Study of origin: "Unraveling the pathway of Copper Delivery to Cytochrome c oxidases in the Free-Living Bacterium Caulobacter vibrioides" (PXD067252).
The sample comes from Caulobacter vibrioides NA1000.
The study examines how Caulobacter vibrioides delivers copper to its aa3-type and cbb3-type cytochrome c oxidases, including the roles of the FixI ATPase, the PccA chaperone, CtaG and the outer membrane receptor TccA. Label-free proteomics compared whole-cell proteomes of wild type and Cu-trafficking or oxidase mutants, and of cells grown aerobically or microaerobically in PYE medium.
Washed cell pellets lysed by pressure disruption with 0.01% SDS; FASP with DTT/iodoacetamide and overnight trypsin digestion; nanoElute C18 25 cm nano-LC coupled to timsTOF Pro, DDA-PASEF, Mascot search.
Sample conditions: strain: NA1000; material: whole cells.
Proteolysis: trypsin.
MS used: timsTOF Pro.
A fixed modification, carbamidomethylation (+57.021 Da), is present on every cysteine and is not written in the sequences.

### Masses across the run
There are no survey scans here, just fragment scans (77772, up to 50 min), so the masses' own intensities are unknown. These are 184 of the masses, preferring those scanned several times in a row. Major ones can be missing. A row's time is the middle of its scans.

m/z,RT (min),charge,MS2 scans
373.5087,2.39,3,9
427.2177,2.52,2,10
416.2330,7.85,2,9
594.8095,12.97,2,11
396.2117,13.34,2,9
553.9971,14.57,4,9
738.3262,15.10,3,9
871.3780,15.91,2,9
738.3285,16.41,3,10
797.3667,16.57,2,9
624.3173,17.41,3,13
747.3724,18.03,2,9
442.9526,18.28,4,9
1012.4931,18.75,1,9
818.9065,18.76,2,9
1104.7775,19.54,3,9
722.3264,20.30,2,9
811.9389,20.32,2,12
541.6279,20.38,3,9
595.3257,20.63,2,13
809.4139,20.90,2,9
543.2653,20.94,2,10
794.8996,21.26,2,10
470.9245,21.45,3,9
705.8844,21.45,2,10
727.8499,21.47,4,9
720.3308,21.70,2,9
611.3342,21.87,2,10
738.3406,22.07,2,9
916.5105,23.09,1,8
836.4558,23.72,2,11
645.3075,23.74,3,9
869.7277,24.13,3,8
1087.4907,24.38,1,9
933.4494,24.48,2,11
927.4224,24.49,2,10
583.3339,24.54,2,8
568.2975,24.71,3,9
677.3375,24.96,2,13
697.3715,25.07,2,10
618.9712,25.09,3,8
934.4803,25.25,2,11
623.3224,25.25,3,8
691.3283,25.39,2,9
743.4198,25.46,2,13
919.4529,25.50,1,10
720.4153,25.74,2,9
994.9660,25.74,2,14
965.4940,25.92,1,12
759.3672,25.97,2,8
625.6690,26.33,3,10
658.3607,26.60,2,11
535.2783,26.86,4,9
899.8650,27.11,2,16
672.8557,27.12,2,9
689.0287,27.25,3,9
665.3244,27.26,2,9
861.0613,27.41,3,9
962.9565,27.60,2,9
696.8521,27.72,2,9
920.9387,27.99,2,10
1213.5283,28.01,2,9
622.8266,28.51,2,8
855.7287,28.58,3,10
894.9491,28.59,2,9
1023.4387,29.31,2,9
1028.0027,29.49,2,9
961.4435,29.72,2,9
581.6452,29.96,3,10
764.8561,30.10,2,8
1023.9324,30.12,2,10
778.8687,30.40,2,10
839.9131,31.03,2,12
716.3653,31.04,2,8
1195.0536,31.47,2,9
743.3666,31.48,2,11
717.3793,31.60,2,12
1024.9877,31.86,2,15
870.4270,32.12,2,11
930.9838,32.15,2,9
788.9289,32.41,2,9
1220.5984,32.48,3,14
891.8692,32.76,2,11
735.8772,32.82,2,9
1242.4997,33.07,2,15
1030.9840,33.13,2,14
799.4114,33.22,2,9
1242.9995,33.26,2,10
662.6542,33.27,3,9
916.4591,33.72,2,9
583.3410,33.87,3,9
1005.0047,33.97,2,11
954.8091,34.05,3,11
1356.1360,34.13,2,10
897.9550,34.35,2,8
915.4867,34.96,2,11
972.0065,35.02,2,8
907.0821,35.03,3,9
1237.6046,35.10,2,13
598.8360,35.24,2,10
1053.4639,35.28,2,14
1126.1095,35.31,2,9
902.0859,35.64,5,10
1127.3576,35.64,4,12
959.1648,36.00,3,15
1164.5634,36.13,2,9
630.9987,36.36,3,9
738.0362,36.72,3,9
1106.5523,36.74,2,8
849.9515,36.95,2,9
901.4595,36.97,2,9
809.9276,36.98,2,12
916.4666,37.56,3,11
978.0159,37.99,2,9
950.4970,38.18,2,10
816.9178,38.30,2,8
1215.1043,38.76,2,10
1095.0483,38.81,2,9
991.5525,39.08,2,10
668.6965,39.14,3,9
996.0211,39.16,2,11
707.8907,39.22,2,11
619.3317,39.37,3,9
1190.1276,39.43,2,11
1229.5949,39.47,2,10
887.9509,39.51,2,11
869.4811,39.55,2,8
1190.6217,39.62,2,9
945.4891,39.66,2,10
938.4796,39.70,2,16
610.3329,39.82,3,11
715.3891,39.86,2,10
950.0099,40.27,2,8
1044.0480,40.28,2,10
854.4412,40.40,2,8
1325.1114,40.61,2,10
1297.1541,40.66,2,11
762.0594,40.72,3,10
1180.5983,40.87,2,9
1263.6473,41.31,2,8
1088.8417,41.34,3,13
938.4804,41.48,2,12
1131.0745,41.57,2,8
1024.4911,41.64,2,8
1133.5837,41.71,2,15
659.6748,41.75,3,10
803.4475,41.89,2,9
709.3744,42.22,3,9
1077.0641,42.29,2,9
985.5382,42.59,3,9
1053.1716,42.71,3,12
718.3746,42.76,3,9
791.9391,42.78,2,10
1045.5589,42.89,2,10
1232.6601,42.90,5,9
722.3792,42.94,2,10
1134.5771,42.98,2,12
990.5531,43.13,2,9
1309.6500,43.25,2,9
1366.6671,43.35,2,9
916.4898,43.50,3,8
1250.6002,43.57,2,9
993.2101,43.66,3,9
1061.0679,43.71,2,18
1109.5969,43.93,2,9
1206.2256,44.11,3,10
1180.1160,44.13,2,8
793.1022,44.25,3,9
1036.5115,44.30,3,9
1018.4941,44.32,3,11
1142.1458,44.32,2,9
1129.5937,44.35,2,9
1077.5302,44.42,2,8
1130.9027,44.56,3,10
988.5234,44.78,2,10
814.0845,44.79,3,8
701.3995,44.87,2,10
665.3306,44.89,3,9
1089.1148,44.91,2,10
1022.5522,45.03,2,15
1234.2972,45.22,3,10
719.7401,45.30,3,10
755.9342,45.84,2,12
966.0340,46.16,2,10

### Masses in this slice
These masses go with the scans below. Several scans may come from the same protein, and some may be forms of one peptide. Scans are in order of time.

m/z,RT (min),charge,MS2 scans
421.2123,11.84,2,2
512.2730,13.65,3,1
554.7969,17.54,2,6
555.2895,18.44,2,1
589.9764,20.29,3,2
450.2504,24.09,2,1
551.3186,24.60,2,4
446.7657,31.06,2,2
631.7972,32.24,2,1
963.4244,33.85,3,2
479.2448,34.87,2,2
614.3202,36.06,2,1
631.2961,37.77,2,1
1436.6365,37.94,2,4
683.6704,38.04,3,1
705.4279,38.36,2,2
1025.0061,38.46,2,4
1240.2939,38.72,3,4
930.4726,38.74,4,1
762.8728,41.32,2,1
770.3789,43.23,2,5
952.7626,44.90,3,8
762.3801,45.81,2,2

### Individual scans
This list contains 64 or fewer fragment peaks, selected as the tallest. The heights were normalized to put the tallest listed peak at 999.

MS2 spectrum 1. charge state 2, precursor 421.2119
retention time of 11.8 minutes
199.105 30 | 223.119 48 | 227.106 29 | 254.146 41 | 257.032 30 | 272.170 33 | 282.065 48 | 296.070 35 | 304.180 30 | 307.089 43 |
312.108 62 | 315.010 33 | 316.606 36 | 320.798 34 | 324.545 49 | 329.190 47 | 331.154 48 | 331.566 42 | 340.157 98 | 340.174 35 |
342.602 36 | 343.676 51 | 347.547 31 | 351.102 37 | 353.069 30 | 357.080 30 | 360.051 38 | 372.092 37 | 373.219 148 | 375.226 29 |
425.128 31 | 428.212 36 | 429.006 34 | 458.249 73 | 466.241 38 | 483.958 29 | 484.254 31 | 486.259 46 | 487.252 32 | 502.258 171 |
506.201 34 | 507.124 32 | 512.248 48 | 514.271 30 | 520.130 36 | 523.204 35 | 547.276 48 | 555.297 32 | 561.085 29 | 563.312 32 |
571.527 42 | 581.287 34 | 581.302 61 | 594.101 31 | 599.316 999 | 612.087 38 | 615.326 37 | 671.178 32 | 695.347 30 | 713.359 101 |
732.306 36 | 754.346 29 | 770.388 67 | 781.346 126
Suggested sequence: AGNPETPR, 99%
Source protein: histidine kinase (CCNA_01239, A0A0H3C621)
Fragment annotation: 599.316 is y5, 502.258 is y4, 373.219 is y3, 713.359 is y6, 340.157 is b4, 770.388 is y7, 581.302 is y5-H2O, 272.170 is y2, 484.254 is y4-H2O, 695.347 is y6-H2O

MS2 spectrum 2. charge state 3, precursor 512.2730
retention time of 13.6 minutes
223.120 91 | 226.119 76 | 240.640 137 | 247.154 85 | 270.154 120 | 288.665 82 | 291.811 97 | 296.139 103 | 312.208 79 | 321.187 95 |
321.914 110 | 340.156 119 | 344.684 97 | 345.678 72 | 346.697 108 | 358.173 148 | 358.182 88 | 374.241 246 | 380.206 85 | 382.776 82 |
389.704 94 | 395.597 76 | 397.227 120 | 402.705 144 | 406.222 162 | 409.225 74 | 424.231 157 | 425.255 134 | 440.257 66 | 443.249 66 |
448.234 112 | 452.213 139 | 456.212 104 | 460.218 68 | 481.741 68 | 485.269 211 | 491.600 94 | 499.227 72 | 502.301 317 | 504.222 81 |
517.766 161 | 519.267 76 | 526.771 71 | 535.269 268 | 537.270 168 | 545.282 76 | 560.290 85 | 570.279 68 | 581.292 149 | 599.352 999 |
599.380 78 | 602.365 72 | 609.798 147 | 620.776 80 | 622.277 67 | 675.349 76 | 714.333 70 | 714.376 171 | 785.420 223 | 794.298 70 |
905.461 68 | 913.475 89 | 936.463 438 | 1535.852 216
Suggested sequence: unidentified

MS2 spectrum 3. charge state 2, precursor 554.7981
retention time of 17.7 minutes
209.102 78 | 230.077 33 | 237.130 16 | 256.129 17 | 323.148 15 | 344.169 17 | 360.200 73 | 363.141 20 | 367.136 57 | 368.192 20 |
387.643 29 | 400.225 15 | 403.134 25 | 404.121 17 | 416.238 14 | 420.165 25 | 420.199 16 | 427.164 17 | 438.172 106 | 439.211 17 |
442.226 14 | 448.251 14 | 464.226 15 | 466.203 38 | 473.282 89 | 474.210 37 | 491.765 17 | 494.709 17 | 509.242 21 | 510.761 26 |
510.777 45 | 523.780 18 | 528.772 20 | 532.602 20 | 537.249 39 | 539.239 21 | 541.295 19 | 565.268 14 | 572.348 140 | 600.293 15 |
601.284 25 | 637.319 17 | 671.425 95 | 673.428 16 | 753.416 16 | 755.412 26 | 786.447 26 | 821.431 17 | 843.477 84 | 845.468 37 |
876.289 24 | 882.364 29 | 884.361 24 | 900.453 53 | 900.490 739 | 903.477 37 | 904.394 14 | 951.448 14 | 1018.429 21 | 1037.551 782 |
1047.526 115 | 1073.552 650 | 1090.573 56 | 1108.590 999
Suggested sequence: AHGGDVVLANR, 99%
Source protein: histidine kinase (CCNA_01239, A0A0H3C621)
Fragment annotation: 1108.590 is precursor, 1037.551 is y10, 900.490 is y9, 572.348 is y5, 438.172 is b5, 671.425 is y6, 473.282 is y4, 843.477 is y8, 209.102 is b2, 360.200 is y3, 367.136 is internal HGGD, 537.249 is b6, 230.077 is internal GGD, 510.761 is y10-NH3 2+, 786.447 is y7, 420.165 is b5-H2O, 323.148 is b4

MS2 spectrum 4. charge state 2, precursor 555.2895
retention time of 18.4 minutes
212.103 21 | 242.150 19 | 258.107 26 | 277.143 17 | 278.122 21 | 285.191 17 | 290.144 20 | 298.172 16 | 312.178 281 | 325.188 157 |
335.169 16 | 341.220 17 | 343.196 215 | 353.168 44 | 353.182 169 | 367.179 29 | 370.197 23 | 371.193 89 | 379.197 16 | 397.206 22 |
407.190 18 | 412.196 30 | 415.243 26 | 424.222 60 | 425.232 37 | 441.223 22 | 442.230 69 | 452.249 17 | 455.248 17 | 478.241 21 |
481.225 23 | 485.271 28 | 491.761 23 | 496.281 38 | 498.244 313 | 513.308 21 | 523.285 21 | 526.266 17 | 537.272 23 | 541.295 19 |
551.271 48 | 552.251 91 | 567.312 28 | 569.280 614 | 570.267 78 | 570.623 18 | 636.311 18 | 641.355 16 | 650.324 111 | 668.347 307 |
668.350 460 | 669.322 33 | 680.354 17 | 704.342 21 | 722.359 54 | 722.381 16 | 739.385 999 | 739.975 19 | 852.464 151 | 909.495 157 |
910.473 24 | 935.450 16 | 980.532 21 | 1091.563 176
Suggested sequence: Q[+0.9840]AGLAVAGEHR, 99%
Source protein: TonB accessory protein exbB (exbB, A0A0H3CAE9)
Fragment annotation: 739.385 is y7, 569.280 is y5, 498.244 is y4, 668.347 is y6, 312.178 is y2, 343.196 is a4, 353.182 is b4-H2O, 909.495 is y9, 852.464 is y8, 552.251 is y5-NH3, 371.193 is b4, 442.230 is b5, 424.222 is b5-H2O, 722.359 is y7-NH3, 551.271 is y5-H2O, 258.107 is b3, 370.197 is y7 2+, 441.223 is y3, 523.285 is b6-H2O, 980.532 is y10, 242.150 is internal AGL, 541.295 is b6, 341.220 is internal GLAV, 455.248 is y9 2+, 935.450 is b10

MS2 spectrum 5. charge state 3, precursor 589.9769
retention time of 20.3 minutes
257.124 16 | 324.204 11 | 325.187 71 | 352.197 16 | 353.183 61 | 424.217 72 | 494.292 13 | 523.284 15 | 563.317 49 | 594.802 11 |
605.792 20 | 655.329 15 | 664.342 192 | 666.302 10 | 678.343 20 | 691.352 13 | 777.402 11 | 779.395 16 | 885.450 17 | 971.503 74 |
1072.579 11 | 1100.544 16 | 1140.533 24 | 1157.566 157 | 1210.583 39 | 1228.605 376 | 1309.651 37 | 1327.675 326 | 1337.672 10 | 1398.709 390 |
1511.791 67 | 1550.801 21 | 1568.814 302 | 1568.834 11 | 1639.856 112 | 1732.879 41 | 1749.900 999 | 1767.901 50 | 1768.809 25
Suggested sequence: QAGLAVAGEHRDSTLSR, 99%
Source protein: TonB accessory protein exbB (exbB, A0A0H3CAE9)
Fragment annotation: 1398.709 is y13, 1228.605 is y11, 1327.675 is y12, 1568.814 is y15, 664.342 is y12 2+, 1157.566 is y10, 1639.856 is y16, 971.503 is y8, 424.217 is b5-NH3, 1511.791 is y14, 353.183 is b4-NH3, 1767.901 is precursor, 563.317 is y5, 1210.583 is y11-H2O, 1309.651 is y12-H2O, 1140.533 is y10-NH3, 1550.801 is y15-H2O, 678.343 is y6, 257.124 is b3, 352.197 is b4-H2O, 1100.544 is y9, 523.284 is b6-NH3, 655.329 is y12-H2O 2+, 691.352 is y13-NH3 2+

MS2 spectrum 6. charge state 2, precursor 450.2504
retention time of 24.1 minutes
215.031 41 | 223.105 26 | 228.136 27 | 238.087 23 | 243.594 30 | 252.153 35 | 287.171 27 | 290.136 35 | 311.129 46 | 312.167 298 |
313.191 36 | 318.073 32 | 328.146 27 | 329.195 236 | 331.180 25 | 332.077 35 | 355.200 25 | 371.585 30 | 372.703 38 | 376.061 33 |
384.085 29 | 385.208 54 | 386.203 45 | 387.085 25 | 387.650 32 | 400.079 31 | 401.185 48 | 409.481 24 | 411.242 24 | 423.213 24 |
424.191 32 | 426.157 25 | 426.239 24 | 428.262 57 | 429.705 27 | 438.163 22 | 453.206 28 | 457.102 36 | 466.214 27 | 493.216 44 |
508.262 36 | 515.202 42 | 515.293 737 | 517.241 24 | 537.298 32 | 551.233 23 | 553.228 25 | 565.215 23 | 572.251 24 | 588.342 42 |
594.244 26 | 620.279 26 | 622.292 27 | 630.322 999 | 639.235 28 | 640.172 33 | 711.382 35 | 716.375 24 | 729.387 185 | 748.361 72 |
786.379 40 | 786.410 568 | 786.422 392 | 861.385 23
Suggested sequence: IGVDSVPGR, 99%
Source protein: histidine kinase (CCNA_02715, A0A0H3CBC1)
Fragment annotation: 630.322 is y6, 515.293 is y5, 786.410 is y8, 312.167 is y3-NH3, 329.195 is y3, 729.387 is y7, 428.262 is y4, 385.208 is b4, 711.382 is y7-H2O

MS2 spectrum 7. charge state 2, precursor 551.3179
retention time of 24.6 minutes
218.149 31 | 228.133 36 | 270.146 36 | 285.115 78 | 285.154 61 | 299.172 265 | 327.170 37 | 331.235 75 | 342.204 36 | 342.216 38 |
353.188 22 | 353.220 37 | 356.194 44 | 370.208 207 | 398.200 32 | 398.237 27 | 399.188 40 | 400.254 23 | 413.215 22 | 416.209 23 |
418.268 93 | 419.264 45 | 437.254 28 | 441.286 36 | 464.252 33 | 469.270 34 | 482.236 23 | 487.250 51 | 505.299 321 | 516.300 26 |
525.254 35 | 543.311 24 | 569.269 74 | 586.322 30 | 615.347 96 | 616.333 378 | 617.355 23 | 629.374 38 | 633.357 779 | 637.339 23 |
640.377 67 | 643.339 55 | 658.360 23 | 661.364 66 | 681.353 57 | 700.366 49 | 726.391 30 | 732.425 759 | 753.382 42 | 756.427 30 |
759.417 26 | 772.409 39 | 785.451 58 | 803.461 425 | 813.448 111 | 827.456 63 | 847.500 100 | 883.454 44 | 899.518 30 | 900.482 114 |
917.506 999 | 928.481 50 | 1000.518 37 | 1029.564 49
Suggested sequence: AINAVQSSLAK, 99%
Source protein: TonB accessory protein exbB (exbB, A0A0H3CAE9)
Fragment annotation: 917.506 is y9, 633.357 is y6, 732.425 is y7, 803.461 is y8, 616.333 is y6-NH3, 505.299 is y5, 299.172 is b3, 370.208 is b4, 900.482 is y9-NH3, 615.347 is y6-H2O, 418.268 is y4, 331.235 is y3, 285.154 is internal NAV, 785.451 is y8-H2O, 753.382 is b8-H2O, 342.216 is a4, 228.133 is internal IN, 218.149 is y2, 398.237 is internal INAV, 400.254 is y4-H2O, 413.215 is internal NAVQ

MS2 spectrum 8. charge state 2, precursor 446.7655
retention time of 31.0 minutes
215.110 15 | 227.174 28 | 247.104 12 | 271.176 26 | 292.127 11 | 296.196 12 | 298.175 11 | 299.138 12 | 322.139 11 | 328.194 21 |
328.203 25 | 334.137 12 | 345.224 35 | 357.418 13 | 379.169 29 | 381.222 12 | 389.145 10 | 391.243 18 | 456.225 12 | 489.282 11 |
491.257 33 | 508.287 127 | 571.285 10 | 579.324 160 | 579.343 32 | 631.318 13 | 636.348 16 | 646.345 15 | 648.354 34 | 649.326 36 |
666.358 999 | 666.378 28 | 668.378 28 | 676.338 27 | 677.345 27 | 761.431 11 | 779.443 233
Suggested sequence: LLSAYGIR, 99%
Source protein: Ribosomal RNA small subunit methyltransferase I (rsmI, A0A0H3C5A7)
Fragment annotation: 666.358 is y6, 779.443 is y7, 579.324 is y5, 508.287 is y4, 649.326 is y6-NH3, 345.224 is y3, 491.257 is y4-NH3, 227.174 is b2, 271.176 is y2-NH3, 328.194 is y3-NH3, 296.196 is b3-H2O, 381.222 is y7-H2O 2+, 761.431 is y7-H2O, 292.127 is internal AYG, 322.139 is internal SAY

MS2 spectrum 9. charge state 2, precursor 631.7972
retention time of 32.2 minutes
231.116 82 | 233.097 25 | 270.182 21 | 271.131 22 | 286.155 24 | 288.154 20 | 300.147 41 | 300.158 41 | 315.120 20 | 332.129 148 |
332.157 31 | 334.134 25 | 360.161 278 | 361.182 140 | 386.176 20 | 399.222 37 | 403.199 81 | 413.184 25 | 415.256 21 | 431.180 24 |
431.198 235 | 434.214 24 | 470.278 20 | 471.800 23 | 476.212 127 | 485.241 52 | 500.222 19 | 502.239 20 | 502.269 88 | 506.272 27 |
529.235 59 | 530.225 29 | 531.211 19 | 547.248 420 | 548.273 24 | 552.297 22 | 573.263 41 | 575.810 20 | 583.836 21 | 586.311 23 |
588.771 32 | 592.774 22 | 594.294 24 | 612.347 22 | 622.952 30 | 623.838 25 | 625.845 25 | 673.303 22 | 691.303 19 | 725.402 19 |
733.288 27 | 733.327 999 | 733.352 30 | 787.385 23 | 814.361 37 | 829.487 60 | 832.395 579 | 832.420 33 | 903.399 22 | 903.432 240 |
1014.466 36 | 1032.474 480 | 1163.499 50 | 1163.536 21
Suggested sequence: VMEAVWADEGR, 99%
Source protein: Cytosolic protein (CCNA_01219, A0A0H3C6T2)
Fragment annotation: 733.327 is y6, 832.395 is y7, 1032.474 is y9, 547.248 is y5, 360.161 is b3, 903.432 is y8, 431.198 is b4, 332.129 is internal MEA, 361.182 is y3, 476.212 is y4, 231.116 is b2, 403.199 is a4, 529.235 is y5-H2O, 1163.499 is y10, 573.263 is y10-H2O 2+, 300.158 is internal EAV, 1014.466 is y9-H2O, 332.157 is a3, 530.225 is y5-NH3, 413.184 is b4-H2O, 286.155 is internal VW, 787.385 is b7

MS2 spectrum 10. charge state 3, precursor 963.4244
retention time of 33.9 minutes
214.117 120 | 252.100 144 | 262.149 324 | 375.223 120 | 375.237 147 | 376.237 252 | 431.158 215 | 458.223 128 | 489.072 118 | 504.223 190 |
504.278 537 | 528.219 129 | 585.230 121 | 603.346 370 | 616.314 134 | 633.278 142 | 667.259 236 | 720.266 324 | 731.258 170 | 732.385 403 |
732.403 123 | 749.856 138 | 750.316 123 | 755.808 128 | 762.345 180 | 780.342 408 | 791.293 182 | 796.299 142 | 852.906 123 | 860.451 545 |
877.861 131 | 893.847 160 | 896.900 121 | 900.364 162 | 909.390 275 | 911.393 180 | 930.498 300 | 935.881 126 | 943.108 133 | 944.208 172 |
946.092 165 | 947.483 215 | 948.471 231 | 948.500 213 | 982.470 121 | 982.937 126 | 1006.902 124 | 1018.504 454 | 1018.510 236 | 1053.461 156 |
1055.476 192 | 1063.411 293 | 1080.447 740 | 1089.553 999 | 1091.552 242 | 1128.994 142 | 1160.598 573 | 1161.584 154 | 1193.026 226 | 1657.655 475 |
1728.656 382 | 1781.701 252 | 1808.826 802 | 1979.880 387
Suggested sequence: ISSSEEFEGNPM[+15.9949]ADM[+15.9949]AAAASQEVELSR, 99%
Source protein: TonB accessory protein exbB (exbB, A0A0H3CAE9)
Fragment annotation: 1089.553 is y10, 1808.826 is y17, 1080.447 is b10, 1160.598 is y11, 860.451 is y7, 504.278 is y4, 1657.655 is b15, 780.342 is b7, 732.385 is y6, 1979.880 is y19, 1728.656 is b16, 603.346 is y5, 262.149 is y2, 1063.411 is b10-NH3, 909.390 is b8, 1781.701 is b17-H2O, 1018.510 is y9, 1193.026 is y22 2+, 431.158 is internal PM[+15.9949]AD, 947.483 is y8, 504.223 is b5, 762.345 is b7-H2O, 375.237 is y3, 633.278 is b6, 616.314 is y12 2+, 214.117 is internal AAA

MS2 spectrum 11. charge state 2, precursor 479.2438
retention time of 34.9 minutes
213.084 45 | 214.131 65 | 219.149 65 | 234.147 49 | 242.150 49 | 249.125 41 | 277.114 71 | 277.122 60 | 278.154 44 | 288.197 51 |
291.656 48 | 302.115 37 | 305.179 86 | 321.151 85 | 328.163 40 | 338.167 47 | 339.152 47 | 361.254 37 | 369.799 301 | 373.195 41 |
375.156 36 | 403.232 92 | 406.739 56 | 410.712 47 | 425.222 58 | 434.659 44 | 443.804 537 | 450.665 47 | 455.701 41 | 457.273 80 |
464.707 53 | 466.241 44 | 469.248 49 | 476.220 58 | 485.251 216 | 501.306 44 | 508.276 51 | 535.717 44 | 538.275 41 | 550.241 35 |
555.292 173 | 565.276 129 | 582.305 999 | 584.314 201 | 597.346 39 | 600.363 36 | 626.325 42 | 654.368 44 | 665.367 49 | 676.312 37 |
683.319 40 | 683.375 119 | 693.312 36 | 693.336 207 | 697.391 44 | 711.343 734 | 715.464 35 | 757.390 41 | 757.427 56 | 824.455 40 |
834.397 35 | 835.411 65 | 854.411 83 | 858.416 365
Suggested sequence: VFEPFYR, 98%
Source protein: histidine kinase (CCNA_01239, A0A0H3C621)
Fragment annotation: 582.305 is y4, 711.343 is y5, 858.416 is y6, 485.251 is y3, 693.336 is y5-H2O, 565.276 is y4-NH3, 219.149 is a2, 291.656 is y4 2+

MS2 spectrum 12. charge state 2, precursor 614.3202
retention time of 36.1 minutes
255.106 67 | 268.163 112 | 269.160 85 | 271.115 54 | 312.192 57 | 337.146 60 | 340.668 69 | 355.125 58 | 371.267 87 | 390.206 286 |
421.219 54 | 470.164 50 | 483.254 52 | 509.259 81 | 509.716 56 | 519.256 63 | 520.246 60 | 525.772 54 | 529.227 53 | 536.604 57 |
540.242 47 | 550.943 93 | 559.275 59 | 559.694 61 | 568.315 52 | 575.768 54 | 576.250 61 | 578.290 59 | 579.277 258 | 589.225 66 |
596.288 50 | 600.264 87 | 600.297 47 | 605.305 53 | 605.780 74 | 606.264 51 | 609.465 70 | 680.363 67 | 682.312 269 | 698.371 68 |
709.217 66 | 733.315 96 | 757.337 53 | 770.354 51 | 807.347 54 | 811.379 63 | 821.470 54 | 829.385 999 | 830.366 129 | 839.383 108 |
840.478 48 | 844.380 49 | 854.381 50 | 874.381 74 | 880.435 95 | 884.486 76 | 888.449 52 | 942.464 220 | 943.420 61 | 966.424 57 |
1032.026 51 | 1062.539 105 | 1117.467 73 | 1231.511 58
Suggested sequence: ATLIFYEGASR, 99%
Source protein: Ribosomal RNA small subunit methyltransferase I (rsmI, A0A0H3C5A7)
Fragment annotation: 829.385 is y7, 390.206 is y4, 682.312 is y6, 942.464 is y8, 268.163 is b3-H2O, 519.256 is y5, 811.379 is y7-H2O, 605.305 is precursor-H2O 2+

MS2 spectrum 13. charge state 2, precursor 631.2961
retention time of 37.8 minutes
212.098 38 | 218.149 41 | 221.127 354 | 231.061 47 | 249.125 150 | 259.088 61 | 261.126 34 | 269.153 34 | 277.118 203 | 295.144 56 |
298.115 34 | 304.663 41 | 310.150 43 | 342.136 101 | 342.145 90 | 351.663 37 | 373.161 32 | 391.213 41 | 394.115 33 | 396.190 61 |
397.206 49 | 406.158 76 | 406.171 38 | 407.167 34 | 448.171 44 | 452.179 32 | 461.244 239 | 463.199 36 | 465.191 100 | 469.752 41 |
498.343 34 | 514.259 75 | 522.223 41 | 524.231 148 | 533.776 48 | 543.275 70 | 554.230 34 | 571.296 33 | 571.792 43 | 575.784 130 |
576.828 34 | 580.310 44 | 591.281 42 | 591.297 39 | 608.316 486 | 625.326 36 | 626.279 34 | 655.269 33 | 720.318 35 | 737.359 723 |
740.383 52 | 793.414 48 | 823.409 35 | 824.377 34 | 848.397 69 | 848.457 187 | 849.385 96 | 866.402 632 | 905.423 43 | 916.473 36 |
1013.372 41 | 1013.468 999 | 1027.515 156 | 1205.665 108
Suggested sequence: TFFEEFANTR, 99%
Source protein: Ribosomal RNA small subunit methyltransferase I (rsmI, A0A0H3C5A7)
Fragment annotation: 1013.468 is y8, 737.359 is y6, 866.402 is y7, 608.316 is y5, 221.127 is a2, 461.244 is y4, 277.118 is internal FE, 249.125 is b2, 849.385 is y7-NH3, 406.158 is internal FEE, 848.397 is y7-H2O, 396.190 is b3, 295.144 is internal FF, 591.281 is y5-NH3, 304.663 is y5 2+

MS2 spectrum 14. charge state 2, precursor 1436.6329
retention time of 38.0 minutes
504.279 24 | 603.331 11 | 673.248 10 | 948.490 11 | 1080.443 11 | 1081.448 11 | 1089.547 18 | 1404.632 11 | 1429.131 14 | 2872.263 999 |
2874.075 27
Suggested sequence: ISSSEEFEGNPMADM[+15.9949]AAAASQEVELSR, 35% or ISSSEEFEGNPM[+15.9949]ADMAAAASQEVELSR, 25% or something else, 40%
Too few site-determining ions to place the modification firmly.
Source protein: TonB accessory protein exbB (exbB, A0A0H3CAE9), if the peptide is right
Fragment annotation for the leading candidate: 2872.263 is precursor, 504.279 is y4, 1089.547 is y10, 1081.448 is b10 M+1, 1080.443 is b10, 1404.632 is precursor-CH4SO 2+

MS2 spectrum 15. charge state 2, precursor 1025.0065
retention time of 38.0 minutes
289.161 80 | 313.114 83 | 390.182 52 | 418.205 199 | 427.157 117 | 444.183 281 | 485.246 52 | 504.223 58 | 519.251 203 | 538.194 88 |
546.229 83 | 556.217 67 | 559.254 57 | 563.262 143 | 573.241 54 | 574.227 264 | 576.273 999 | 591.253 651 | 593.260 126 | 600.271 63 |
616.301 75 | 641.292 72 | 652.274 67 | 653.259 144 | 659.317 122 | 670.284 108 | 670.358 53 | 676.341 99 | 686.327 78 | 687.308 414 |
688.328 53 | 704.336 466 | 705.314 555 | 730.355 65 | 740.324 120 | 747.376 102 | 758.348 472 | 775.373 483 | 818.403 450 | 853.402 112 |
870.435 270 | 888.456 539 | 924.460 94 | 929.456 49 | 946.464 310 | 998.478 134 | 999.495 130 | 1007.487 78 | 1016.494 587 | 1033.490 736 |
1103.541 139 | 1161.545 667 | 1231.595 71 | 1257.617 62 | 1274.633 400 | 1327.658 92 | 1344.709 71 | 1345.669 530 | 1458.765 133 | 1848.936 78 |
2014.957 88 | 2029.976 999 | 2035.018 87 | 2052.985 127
Suggested sequence: SNQNFLALQSQLEGTENR, 99%
Source protein: LemA protein (CCNA_03568, A0A0H3CDF3)
Fragment annotation: 576.273 is y5, 1033.490 is y9, 1161.545 is y10, 591.253 is b5, 1016.494 is precursor-NH3 2+, 705.314 is y6, 888.456 is b8, 1345.669 is y12, 775.373 is b7, 758.348 is b7-NH3, 704.336 is b6, 818.403 is y7, 687.308 is b6-NH3, 1274.633 is y11, 946.464 is y8, 444.183 is b4, 574.227 is b5-NH3, 519.251 is y4, 418.205 is y3, 1103.541 is b10, 1458.765 is y13, 999.495 is b9-NH3, 427.157 is b4-NH3, 747.376 is a7, 676.341 is a6, 924.460 is y16 2+, 1327.658 is b12-NH3, 313.114 is b3-NH3, 289.161 is y2, 686.327 is b6-H2O, 1231.595 is b11, 1257.617 is y11-NH3, 504.223 is internal NQNF, 573.241 is b5-H2O

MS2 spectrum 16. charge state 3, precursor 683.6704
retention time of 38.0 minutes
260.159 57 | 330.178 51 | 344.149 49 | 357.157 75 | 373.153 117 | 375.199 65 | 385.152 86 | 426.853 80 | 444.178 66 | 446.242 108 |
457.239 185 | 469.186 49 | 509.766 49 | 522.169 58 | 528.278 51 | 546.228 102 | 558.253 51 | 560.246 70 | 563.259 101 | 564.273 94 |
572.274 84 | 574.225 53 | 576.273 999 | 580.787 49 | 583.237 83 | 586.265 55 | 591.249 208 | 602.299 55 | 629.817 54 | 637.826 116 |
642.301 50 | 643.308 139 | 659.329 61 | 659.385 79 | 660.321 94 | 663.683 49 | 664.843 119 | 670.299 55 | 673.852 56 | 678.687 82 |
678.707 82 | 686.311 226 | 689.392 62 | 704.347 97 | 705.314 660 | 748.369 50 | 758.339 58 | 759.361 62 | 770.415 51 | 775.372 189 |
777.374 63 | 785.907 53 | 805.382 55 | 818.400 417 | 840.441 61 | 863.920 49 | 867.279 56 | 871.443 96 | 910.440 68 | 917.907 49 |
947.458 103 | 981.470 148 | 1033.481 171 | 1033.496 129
Same neutral mass as scan 15, in a different charge state and at about the same time. Shared peaks include that scan's b4, b5, b6, b7, y5, y6, y7 and y9.
Suggested sequence: SNQNFLALQSQLEGTENR, 99%
Source protein: LemA protein (CCNA_03568, A0A0H3CDF3)
Fragment annotation: 576.273 is y5, 705.314 is y6, 818.400 is y7, 591.249 is b5, 775.372 is b7, 457.239 is internal LQSQ, 981.470 is y17 2+, 1033.496 is y9, 637.826 is y11 2+, 446.242 is internal NFLA, 563.259 is a5, 704.347 is b6, 871.443 is b8-NH3, 572.274 is y10-H2O 2+, 444.178 is b4, 375.199 is internal NFL, 758.339 is b7-NH3, 574.225 is b5-NH3, 558.253 is y5-H2O

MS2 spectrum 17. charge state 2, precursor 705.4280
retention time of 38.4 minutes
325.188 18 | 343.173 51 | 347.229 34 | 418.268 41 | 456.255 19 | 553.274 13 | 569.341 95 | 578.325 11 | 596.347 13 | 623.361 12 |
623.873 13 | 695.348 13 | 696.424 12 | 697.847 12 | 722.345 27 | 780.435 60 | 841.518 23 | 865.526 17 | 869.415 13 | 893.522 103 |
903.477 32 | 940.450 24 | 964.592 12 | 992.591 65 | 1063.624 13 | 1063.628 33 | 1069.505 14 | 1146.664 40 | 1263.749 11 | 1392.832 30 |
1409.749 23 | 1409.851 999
Suggested sequence: RADLIPNLVATVK, 99%
Source protein: LemA protein (CCNA_03568, A0A0H3CDF3)
Fragment annotation: 1409.851 is precursor, 893.522 is b8, 569.341 is b5, 992.591 is b9, 780.435 is b7, 343.173 is b3, 418.268 is y4, 1146.664 is b11-H2O, 347.229 is y3, 841.518 is y8, 456.255 is b4, 325.188 is b6-NH3 2+, 865.526 is a8, 1063.624 is b10, 623.873 is b12-NH3 2+, 696.424 is precursor-H2O 2+, 623.361 is b12-H2O 2+, 964.592 is a9, 1263.749 is b12

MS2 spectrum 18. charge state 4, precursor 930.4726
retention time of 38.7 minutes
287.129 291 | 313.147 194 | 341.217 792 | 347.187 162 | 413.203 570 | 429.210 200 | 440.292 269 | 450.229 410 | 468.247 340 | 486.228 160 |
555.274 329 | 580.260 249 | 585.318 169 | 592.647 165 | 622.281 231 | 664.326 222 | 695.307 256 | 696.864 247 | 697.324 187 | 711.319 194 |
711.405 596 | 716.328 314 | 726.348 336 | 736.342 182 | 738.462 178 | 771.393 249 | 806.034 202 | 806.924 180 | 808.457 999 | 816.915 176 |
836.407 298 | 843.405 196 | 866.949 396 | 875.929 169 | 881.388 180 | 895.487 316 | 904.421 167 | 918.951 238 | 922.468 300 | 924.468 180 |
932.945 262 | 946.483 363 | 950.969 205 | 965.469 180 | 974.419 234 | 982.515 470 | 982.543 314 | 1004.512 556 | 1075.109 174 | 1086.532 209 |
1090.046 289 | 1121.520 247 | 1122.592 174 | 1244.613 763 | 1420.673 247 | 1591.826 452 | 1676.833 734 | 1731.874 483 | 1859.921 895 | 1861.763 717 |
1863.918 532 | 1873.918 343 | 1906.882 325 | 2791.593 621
Suggested sequence: TLYSDQKPAQLFQASAAAQSAPTVDFSSPPTATPPK, 90%
Source protein: LemA protein (CCNA_03568, A0A0H3CDF3)
Fragment annotation: 808.457 is y8, 1859.921 is precursor 2+, 341.217 is y3, 1244.613 is y12, 711.405 is y7, 413.203 is internal PTVD, 1004.512 is b9, 1731.874 is b16-H2O, 982.515 is y10, 1591.826 is b14, 946.483 is b18 2+, 1873.918 is b18-H2O, 468.247 is internal PPTAT, 895.487 is y9, 836.407 is b7, 580.260 is b5, 771.393 is y15 2+, 696.864 is b12 2+, 806.924 is y16 2+

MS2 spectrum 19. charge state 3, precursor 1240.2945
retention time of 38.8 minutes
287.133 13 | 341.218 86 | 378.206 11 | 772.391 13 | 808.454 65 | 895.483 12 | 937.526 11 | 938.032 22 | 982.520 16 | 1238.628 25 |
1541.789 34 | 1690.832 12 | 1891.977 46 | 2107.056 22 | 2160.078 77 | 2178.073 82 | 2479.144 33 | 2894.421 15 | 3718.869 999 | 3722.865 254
Same neutral mass as scan 18, at another charge and at about the same time. Recurring here: that scan's y3, y8, y9 and y10.
Suggested sequence: TLYSDQKPAQLFQASAAAQSAPTVDFSSPPTATPPK, 60% or something else, 40%
Source protein: LemA protein (CCNA_03568, A0A0H3CDF3), if the peptide is right
Fragment annotation: 3718.869 is precursor, 341.218 is y3, 2178.073 is b21, 2160.078 is b21-H2O, 808.454 is y8, 1891.977 is b18, 1541.789 is y15, 2107.056 is b20, 982.520 is y10, 2894.421 is b28-NH3, 287.133 is internal QAS, 895.483 is y9, 378.206 is b3

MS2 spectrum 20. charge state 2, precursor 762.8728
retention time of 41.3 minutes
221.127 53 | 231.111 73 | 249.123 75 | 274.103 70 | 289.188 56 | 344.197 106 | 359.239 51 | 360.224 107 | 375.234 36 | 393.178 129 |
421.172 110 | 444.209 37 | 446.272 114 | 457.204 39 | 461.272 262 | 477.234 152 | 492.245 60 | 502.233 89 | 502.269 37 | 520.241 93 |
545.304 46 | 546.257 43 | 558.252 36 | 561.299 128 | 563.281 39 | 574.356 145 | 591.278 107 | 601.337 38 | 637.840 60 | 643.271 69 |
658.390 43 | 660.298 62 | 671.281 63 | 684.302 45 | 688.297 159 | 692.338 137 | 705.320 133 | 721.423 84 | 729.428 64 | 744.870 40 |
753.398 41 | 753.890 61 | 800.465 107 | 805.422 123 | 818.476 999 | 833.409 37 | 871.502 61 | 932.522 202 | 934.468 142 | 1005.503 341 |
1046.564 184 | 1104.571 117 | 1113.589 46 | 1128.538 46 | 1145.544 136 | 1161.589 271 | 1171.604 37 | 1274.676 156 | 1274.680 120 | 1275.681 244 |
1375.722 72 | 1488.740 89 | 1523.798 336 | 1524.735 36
Suggested sequence: SEGFVAELMN[+0.9840]AISR, 99%
Source protein: TonB accessory protein exbB (exbB, A0A0H3CAE9)
Fragment annotation: 1005.503 is y9, 934.468 is y8, 692.338 is y6, 393.178 is a4, 561.299 is y5, 805.422 is y7, 1104.571 is y10, 446.272 is y4, 421.172 is b4, 591.278 is b6, 520.241 is b5, 502.233 is b5-H2O, 274.103 is b3, 492.245 is a5, 563.281 is a6, 833.409 is b8, 1524.735 is precursor, 375.234 is y3

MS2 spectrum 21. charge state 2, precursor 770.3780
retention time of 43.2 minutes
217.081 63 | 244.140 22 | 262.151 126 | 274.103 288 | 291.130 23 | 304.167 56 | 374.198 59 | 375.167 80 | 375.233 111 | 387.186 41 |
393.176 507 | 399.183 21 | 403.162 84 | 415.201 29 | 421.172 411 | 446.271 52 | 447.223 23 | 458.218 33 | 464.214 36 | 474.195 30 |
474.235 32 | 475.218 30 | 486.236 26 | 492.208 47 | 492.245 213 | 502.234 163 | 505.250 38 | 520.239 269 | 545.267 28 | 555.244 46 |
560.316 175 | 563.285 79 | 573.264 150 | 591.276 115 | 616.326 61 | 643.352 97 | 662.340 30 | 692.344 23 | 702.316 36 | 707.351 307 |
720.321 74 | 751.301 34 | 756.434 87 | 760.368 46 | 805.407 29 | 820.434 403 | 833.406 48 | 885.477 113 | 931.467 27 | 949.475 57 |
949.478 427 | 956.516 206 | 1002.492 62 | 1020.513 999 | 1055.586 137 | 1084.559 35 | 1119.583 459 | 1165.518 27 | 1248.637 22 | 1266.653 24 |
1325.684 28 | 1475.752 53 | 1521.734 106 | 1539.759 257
Relative to scan 20, this peptide measures about 15.01 Da heavier. The peaks in common include scan 20's b3, b4, b5, b6, b8, y3 and y4. Moved by the same mass: that scan's y6 to 707.351, y7 to 820.434, y8 to 949.478, y9 to 1020.513, y10 to 1119.583.
Suggested sequence: SEGFVAELM[+15.9949]NAISR, 99%
Source protein: TonB accessory protein exbB (exbB, A0A0H3CAE9)
Fragment annotation: 1020.513 is y9, 393.176 is a4, 1119.583 is y10, 949.478 is y8, 421.172 is b4, 820.434 is y7, 707.351 is y6, 274.103 is b3, 520.239 is b5, 492.245 is a5, 956.516 is y9-CH4SO, 560.316 is y5, 502.234 is b5-H2O, 573.264 is b6-H2O, 1055.586 is y10-CH4SO, 262.151 is y2, 591.276 is b6, 885.477 is y8-CH4SO, 375.233 is y3, 643.352 is y6-CH4SO, 756.434 is y7-CH4SO, 403.162 is b4-H2O, 375.167 is internal LM[+15.9949]N, 563.285 is a6, 720.321 is b7, 217.081 is b2, 304.167 is internal GFV, 446.271 is y4, 833.406 is b8, 702.316 is b7-H2O, 662.340 is y12 2+, 805.407 is a8, 931.467 is y8-H2O, 1165.518 is b11, 1266.653 is y11, 447.223 is internal FVAE, 1248.637 is y11-H2O, 244.140 is y2-H2O

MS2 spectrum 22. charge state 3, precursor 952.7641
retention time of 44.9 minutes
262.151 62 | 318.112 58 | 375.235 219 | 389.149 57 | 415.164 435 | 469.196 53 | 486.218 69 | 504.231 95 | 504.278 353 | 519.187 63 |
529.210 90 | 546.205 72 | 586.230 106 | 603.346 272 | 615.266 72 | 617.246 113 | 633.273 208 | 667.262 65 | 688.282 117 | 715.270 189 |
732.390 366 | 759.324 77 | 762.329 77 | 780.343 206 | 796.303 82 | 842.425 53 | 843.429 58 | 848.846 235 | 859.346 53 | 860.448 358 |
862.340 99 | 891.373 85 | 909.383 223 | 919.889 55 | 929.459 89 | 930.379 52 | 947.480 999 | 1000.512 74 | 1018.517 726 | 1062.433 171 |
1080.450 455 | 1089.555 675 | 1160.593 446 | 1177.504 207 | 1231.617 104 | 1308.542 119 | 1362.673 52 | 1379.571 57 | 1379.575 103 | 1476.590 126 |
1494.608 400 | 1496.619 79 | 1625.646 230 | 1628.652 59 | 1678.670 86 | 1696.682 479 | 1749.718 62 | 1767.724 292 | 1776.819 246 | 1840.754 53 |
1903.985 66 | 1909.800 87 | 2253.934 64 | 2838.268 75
Relative to scan 10, this peptide measures about 31.98 Da lighter. Recurring here: scan 10's y4, y5, y6, y7, y8, y9, y10 and y11. Shifted by that mass: scan 10's b15 to 1625.646, b16 to 1696.682, y17 to 1776.819.
Suggested sequence: ISSSEEFEGNPMADMAAAASQEVELSR, 99%
Source protein: TonB accessory protein exbB (exbB, A0A0H3CAE9)
Fragment annotation: 947.480 is y8, 1018.517 is y9, 1089.555 is y10, 1696.682 is b16, 1080.450 is b10, 1160.593 is y11, 415.164 is internal PMAD, 1494.608 is b14, 732.390 is y6, 860.448 is y7, 504.278 is y4, 1767.724 is b17, 603.346 is y5, 1776.819 is y17, 1625.646 is b15, 909.383 is b8, 375.235 is y3, 633.273 is b6, 1177.504 is b11, 780.343 is b7, 1062.433 is b10-H2O, 1476.590 is b14-H2O, 1308.542 is b12, 617.246 is internal PMADMA, 1379.575 is b13, 504.231 is b5, 1909.800 is b19, 1678.670 is b16-H2O, 891.373 is b8-H2O, 762.329 is b7-H2O, 1000.512 is y9-H2O, 615.266 is b6-H2O, 546.205 is internal PMADM, 486.218 is b5-H2O, 2253.934 is b22, 1749.718 is b17-H2O, 262.151 is y2, 843.429 is y7-NH3, 318.112 is internal MAD, 389.149 is internal ADMA, 1362.673 is y13

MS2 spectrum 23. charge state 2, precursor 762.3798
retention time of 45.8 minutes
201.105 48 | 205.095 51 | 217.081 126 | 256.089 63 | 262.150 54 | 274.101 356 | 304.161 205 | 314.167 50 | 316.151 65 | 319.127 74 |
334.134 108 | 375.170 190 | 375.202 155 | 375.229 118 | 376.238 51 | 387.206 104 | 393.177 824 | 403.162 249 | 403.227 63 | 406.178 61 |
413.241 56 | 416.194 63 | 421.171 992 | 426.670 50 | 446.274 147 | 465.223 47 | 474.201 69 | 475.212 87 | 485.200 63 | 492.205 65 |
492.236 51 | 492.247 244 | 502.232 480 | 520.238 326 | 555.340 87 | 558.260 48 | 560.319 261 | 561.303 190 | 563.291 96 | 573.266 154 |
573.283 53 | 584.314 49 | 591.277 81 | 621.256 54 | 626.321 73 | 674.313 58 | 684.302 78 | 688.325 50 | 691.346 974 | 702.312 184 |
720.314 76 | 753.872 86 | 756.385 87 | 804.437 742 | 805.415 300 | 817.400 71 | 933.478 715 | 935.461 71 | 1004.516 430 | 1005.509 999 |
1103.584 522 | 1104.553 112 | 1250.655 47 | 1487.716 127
Against scan 20, this peptide measures about 0.99 Da lighter. Shared peaks include scan 20's b3, b4, b5, b6, y3 and y4. Shifted by that mass: scan 20's y5 to 560.319, y6 to 691.346, y7 to 804.437, y8 to 933.478, y9 to 1004.516.
Suggested sequence: SEGFVAELMNAISR, 99%
Source protein: TonB accessory protein exbB (exbB, A0A0H3CAE9)
Fragment annotation: 421.171 is b4, 691.346 is y6, 393.177 is a4, 804.437 is y7, 933.478 is y8, 1103.584 is y10, 502.232 is b5-H2O, 1004.516 is y9, 274.101 is b3, 520.238 is b5, 560.319 is y5, 403.162 is b4-H2O, 492.247 is a5, 702.312 is b7-H2O, 375.202 is internal GFVA, 573.266 is b6-H2O, 446.274 is y4, 217.081 is b2, 375.229 is y3, 753.872 is precursor-NH3 2+, 591.277 is b6, 720.314 is b7, 256.089 is b3-H2O, 413.241 is internal VAEL, 262.150 is y2, 205.095 is internal GF, 314.167 is internal AEL, 1250.655 is y11

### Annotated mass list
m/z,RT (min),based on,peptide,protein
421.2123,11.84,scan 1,AGNPETPR,histidine kinase (A0A0H3C621)
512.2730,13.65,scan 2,no label,-
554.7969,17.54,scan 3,AHGGDVVLANR,histidine kinase (A0A0H3C621)
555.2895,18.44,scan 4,Q[+0.9840]AGLAVAGEHR,exbB
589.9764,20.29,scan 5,QAGLAVAGEHRDSTLSR,exbB
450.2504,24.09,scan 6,IGVDSVPGR,histidine kinase (A0A0H3CBC1)
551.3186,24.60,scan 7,AINAVQSSLAK,exbB
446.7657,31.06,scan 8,LLSAYGIR,rsmI
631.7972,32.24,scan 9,VMEAVWADEGR,Cytosolic protein (A0A0H3C6T2)
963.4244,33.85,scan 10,ISSSEEFEGNPM[+15.9949]ADM[+15.9949]AAAASQEVELSR,exbB
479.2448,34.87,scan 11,VFEPFYR,histidine kinase (A0A0H3C621)
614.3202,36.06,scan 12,ATLIFYEGASR,rsmI
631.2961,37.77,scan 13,TFFEEFANTR,rsmI
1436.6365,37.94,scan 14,ISSSEEFEGNPMADM[+15.9949]AAAASQEVELSR (only a guess),"exbB, if the peptide is right"
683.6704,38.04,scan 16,SNQNFLALQSQLEGTENR,LemA protein (A0A0H3CDF3)
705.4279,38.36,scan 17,RADLIPNLVATVK,LemA protein (A0A0H3CDF3)
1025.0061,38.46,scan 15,SNQNFLALQSQLEGTENR,LemA protein (A0A0H3CDF3)
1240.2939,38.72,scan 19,TLYSDQKPAQLFQASAAAQSAPTVDFSSPPTATPPK (uncertain),"LemA protein (A0A0H3CDF3), if the peptide is right"
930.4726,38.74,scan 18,TLYSDQKPAQLFQASAAAQSAPTVDFSSPPTATPPK,LemA protein (A0A0H3CDF3)
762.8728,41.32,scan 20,SEGFVAELMN[+0.9840]AISR,exbB
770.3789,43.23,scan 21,SEGFVAELM[+15.9949]NAISR,exbB
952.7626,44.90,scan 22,ISSSEEFEGNPMADMAAAASQEVELSR,exbB
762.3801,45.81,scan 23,SEGFVAELMNAISR,exbB

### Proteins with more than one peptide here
- Scans 1, 3 and 11: 3 peptides of histidine kinase (CCNA_01239, A0A0H3C621). These scans cover residues 77-84, 421-427 and 452-462 of its 475 residues.
- Scans 4, 5, 7, 10, 20, 21, 22 and 23: 5 peptides of TonB accessory protein exbB (exbB, A0A0H3CAE9). These scans cover residues 141-184, 188-198 and 283-296 of its 302 residues. Scan 14 may belong here too.
- Scans 8, 12 and 13: 3 peptides of Ribosomal RNA small subunit methyltransferase I (rsmI, A0A0H3C5A7). These scans cover residues 57-64 and 159-179 of its 290 residues.
- Scans 15, 16, 17 and 18: 3 peptides of LemA protein (CCNA_03568, A0A0H3CDF3). These scans cover residues 55-67, 132-149 and 179-214 of its 216 residues. Scan 19 may belong here too.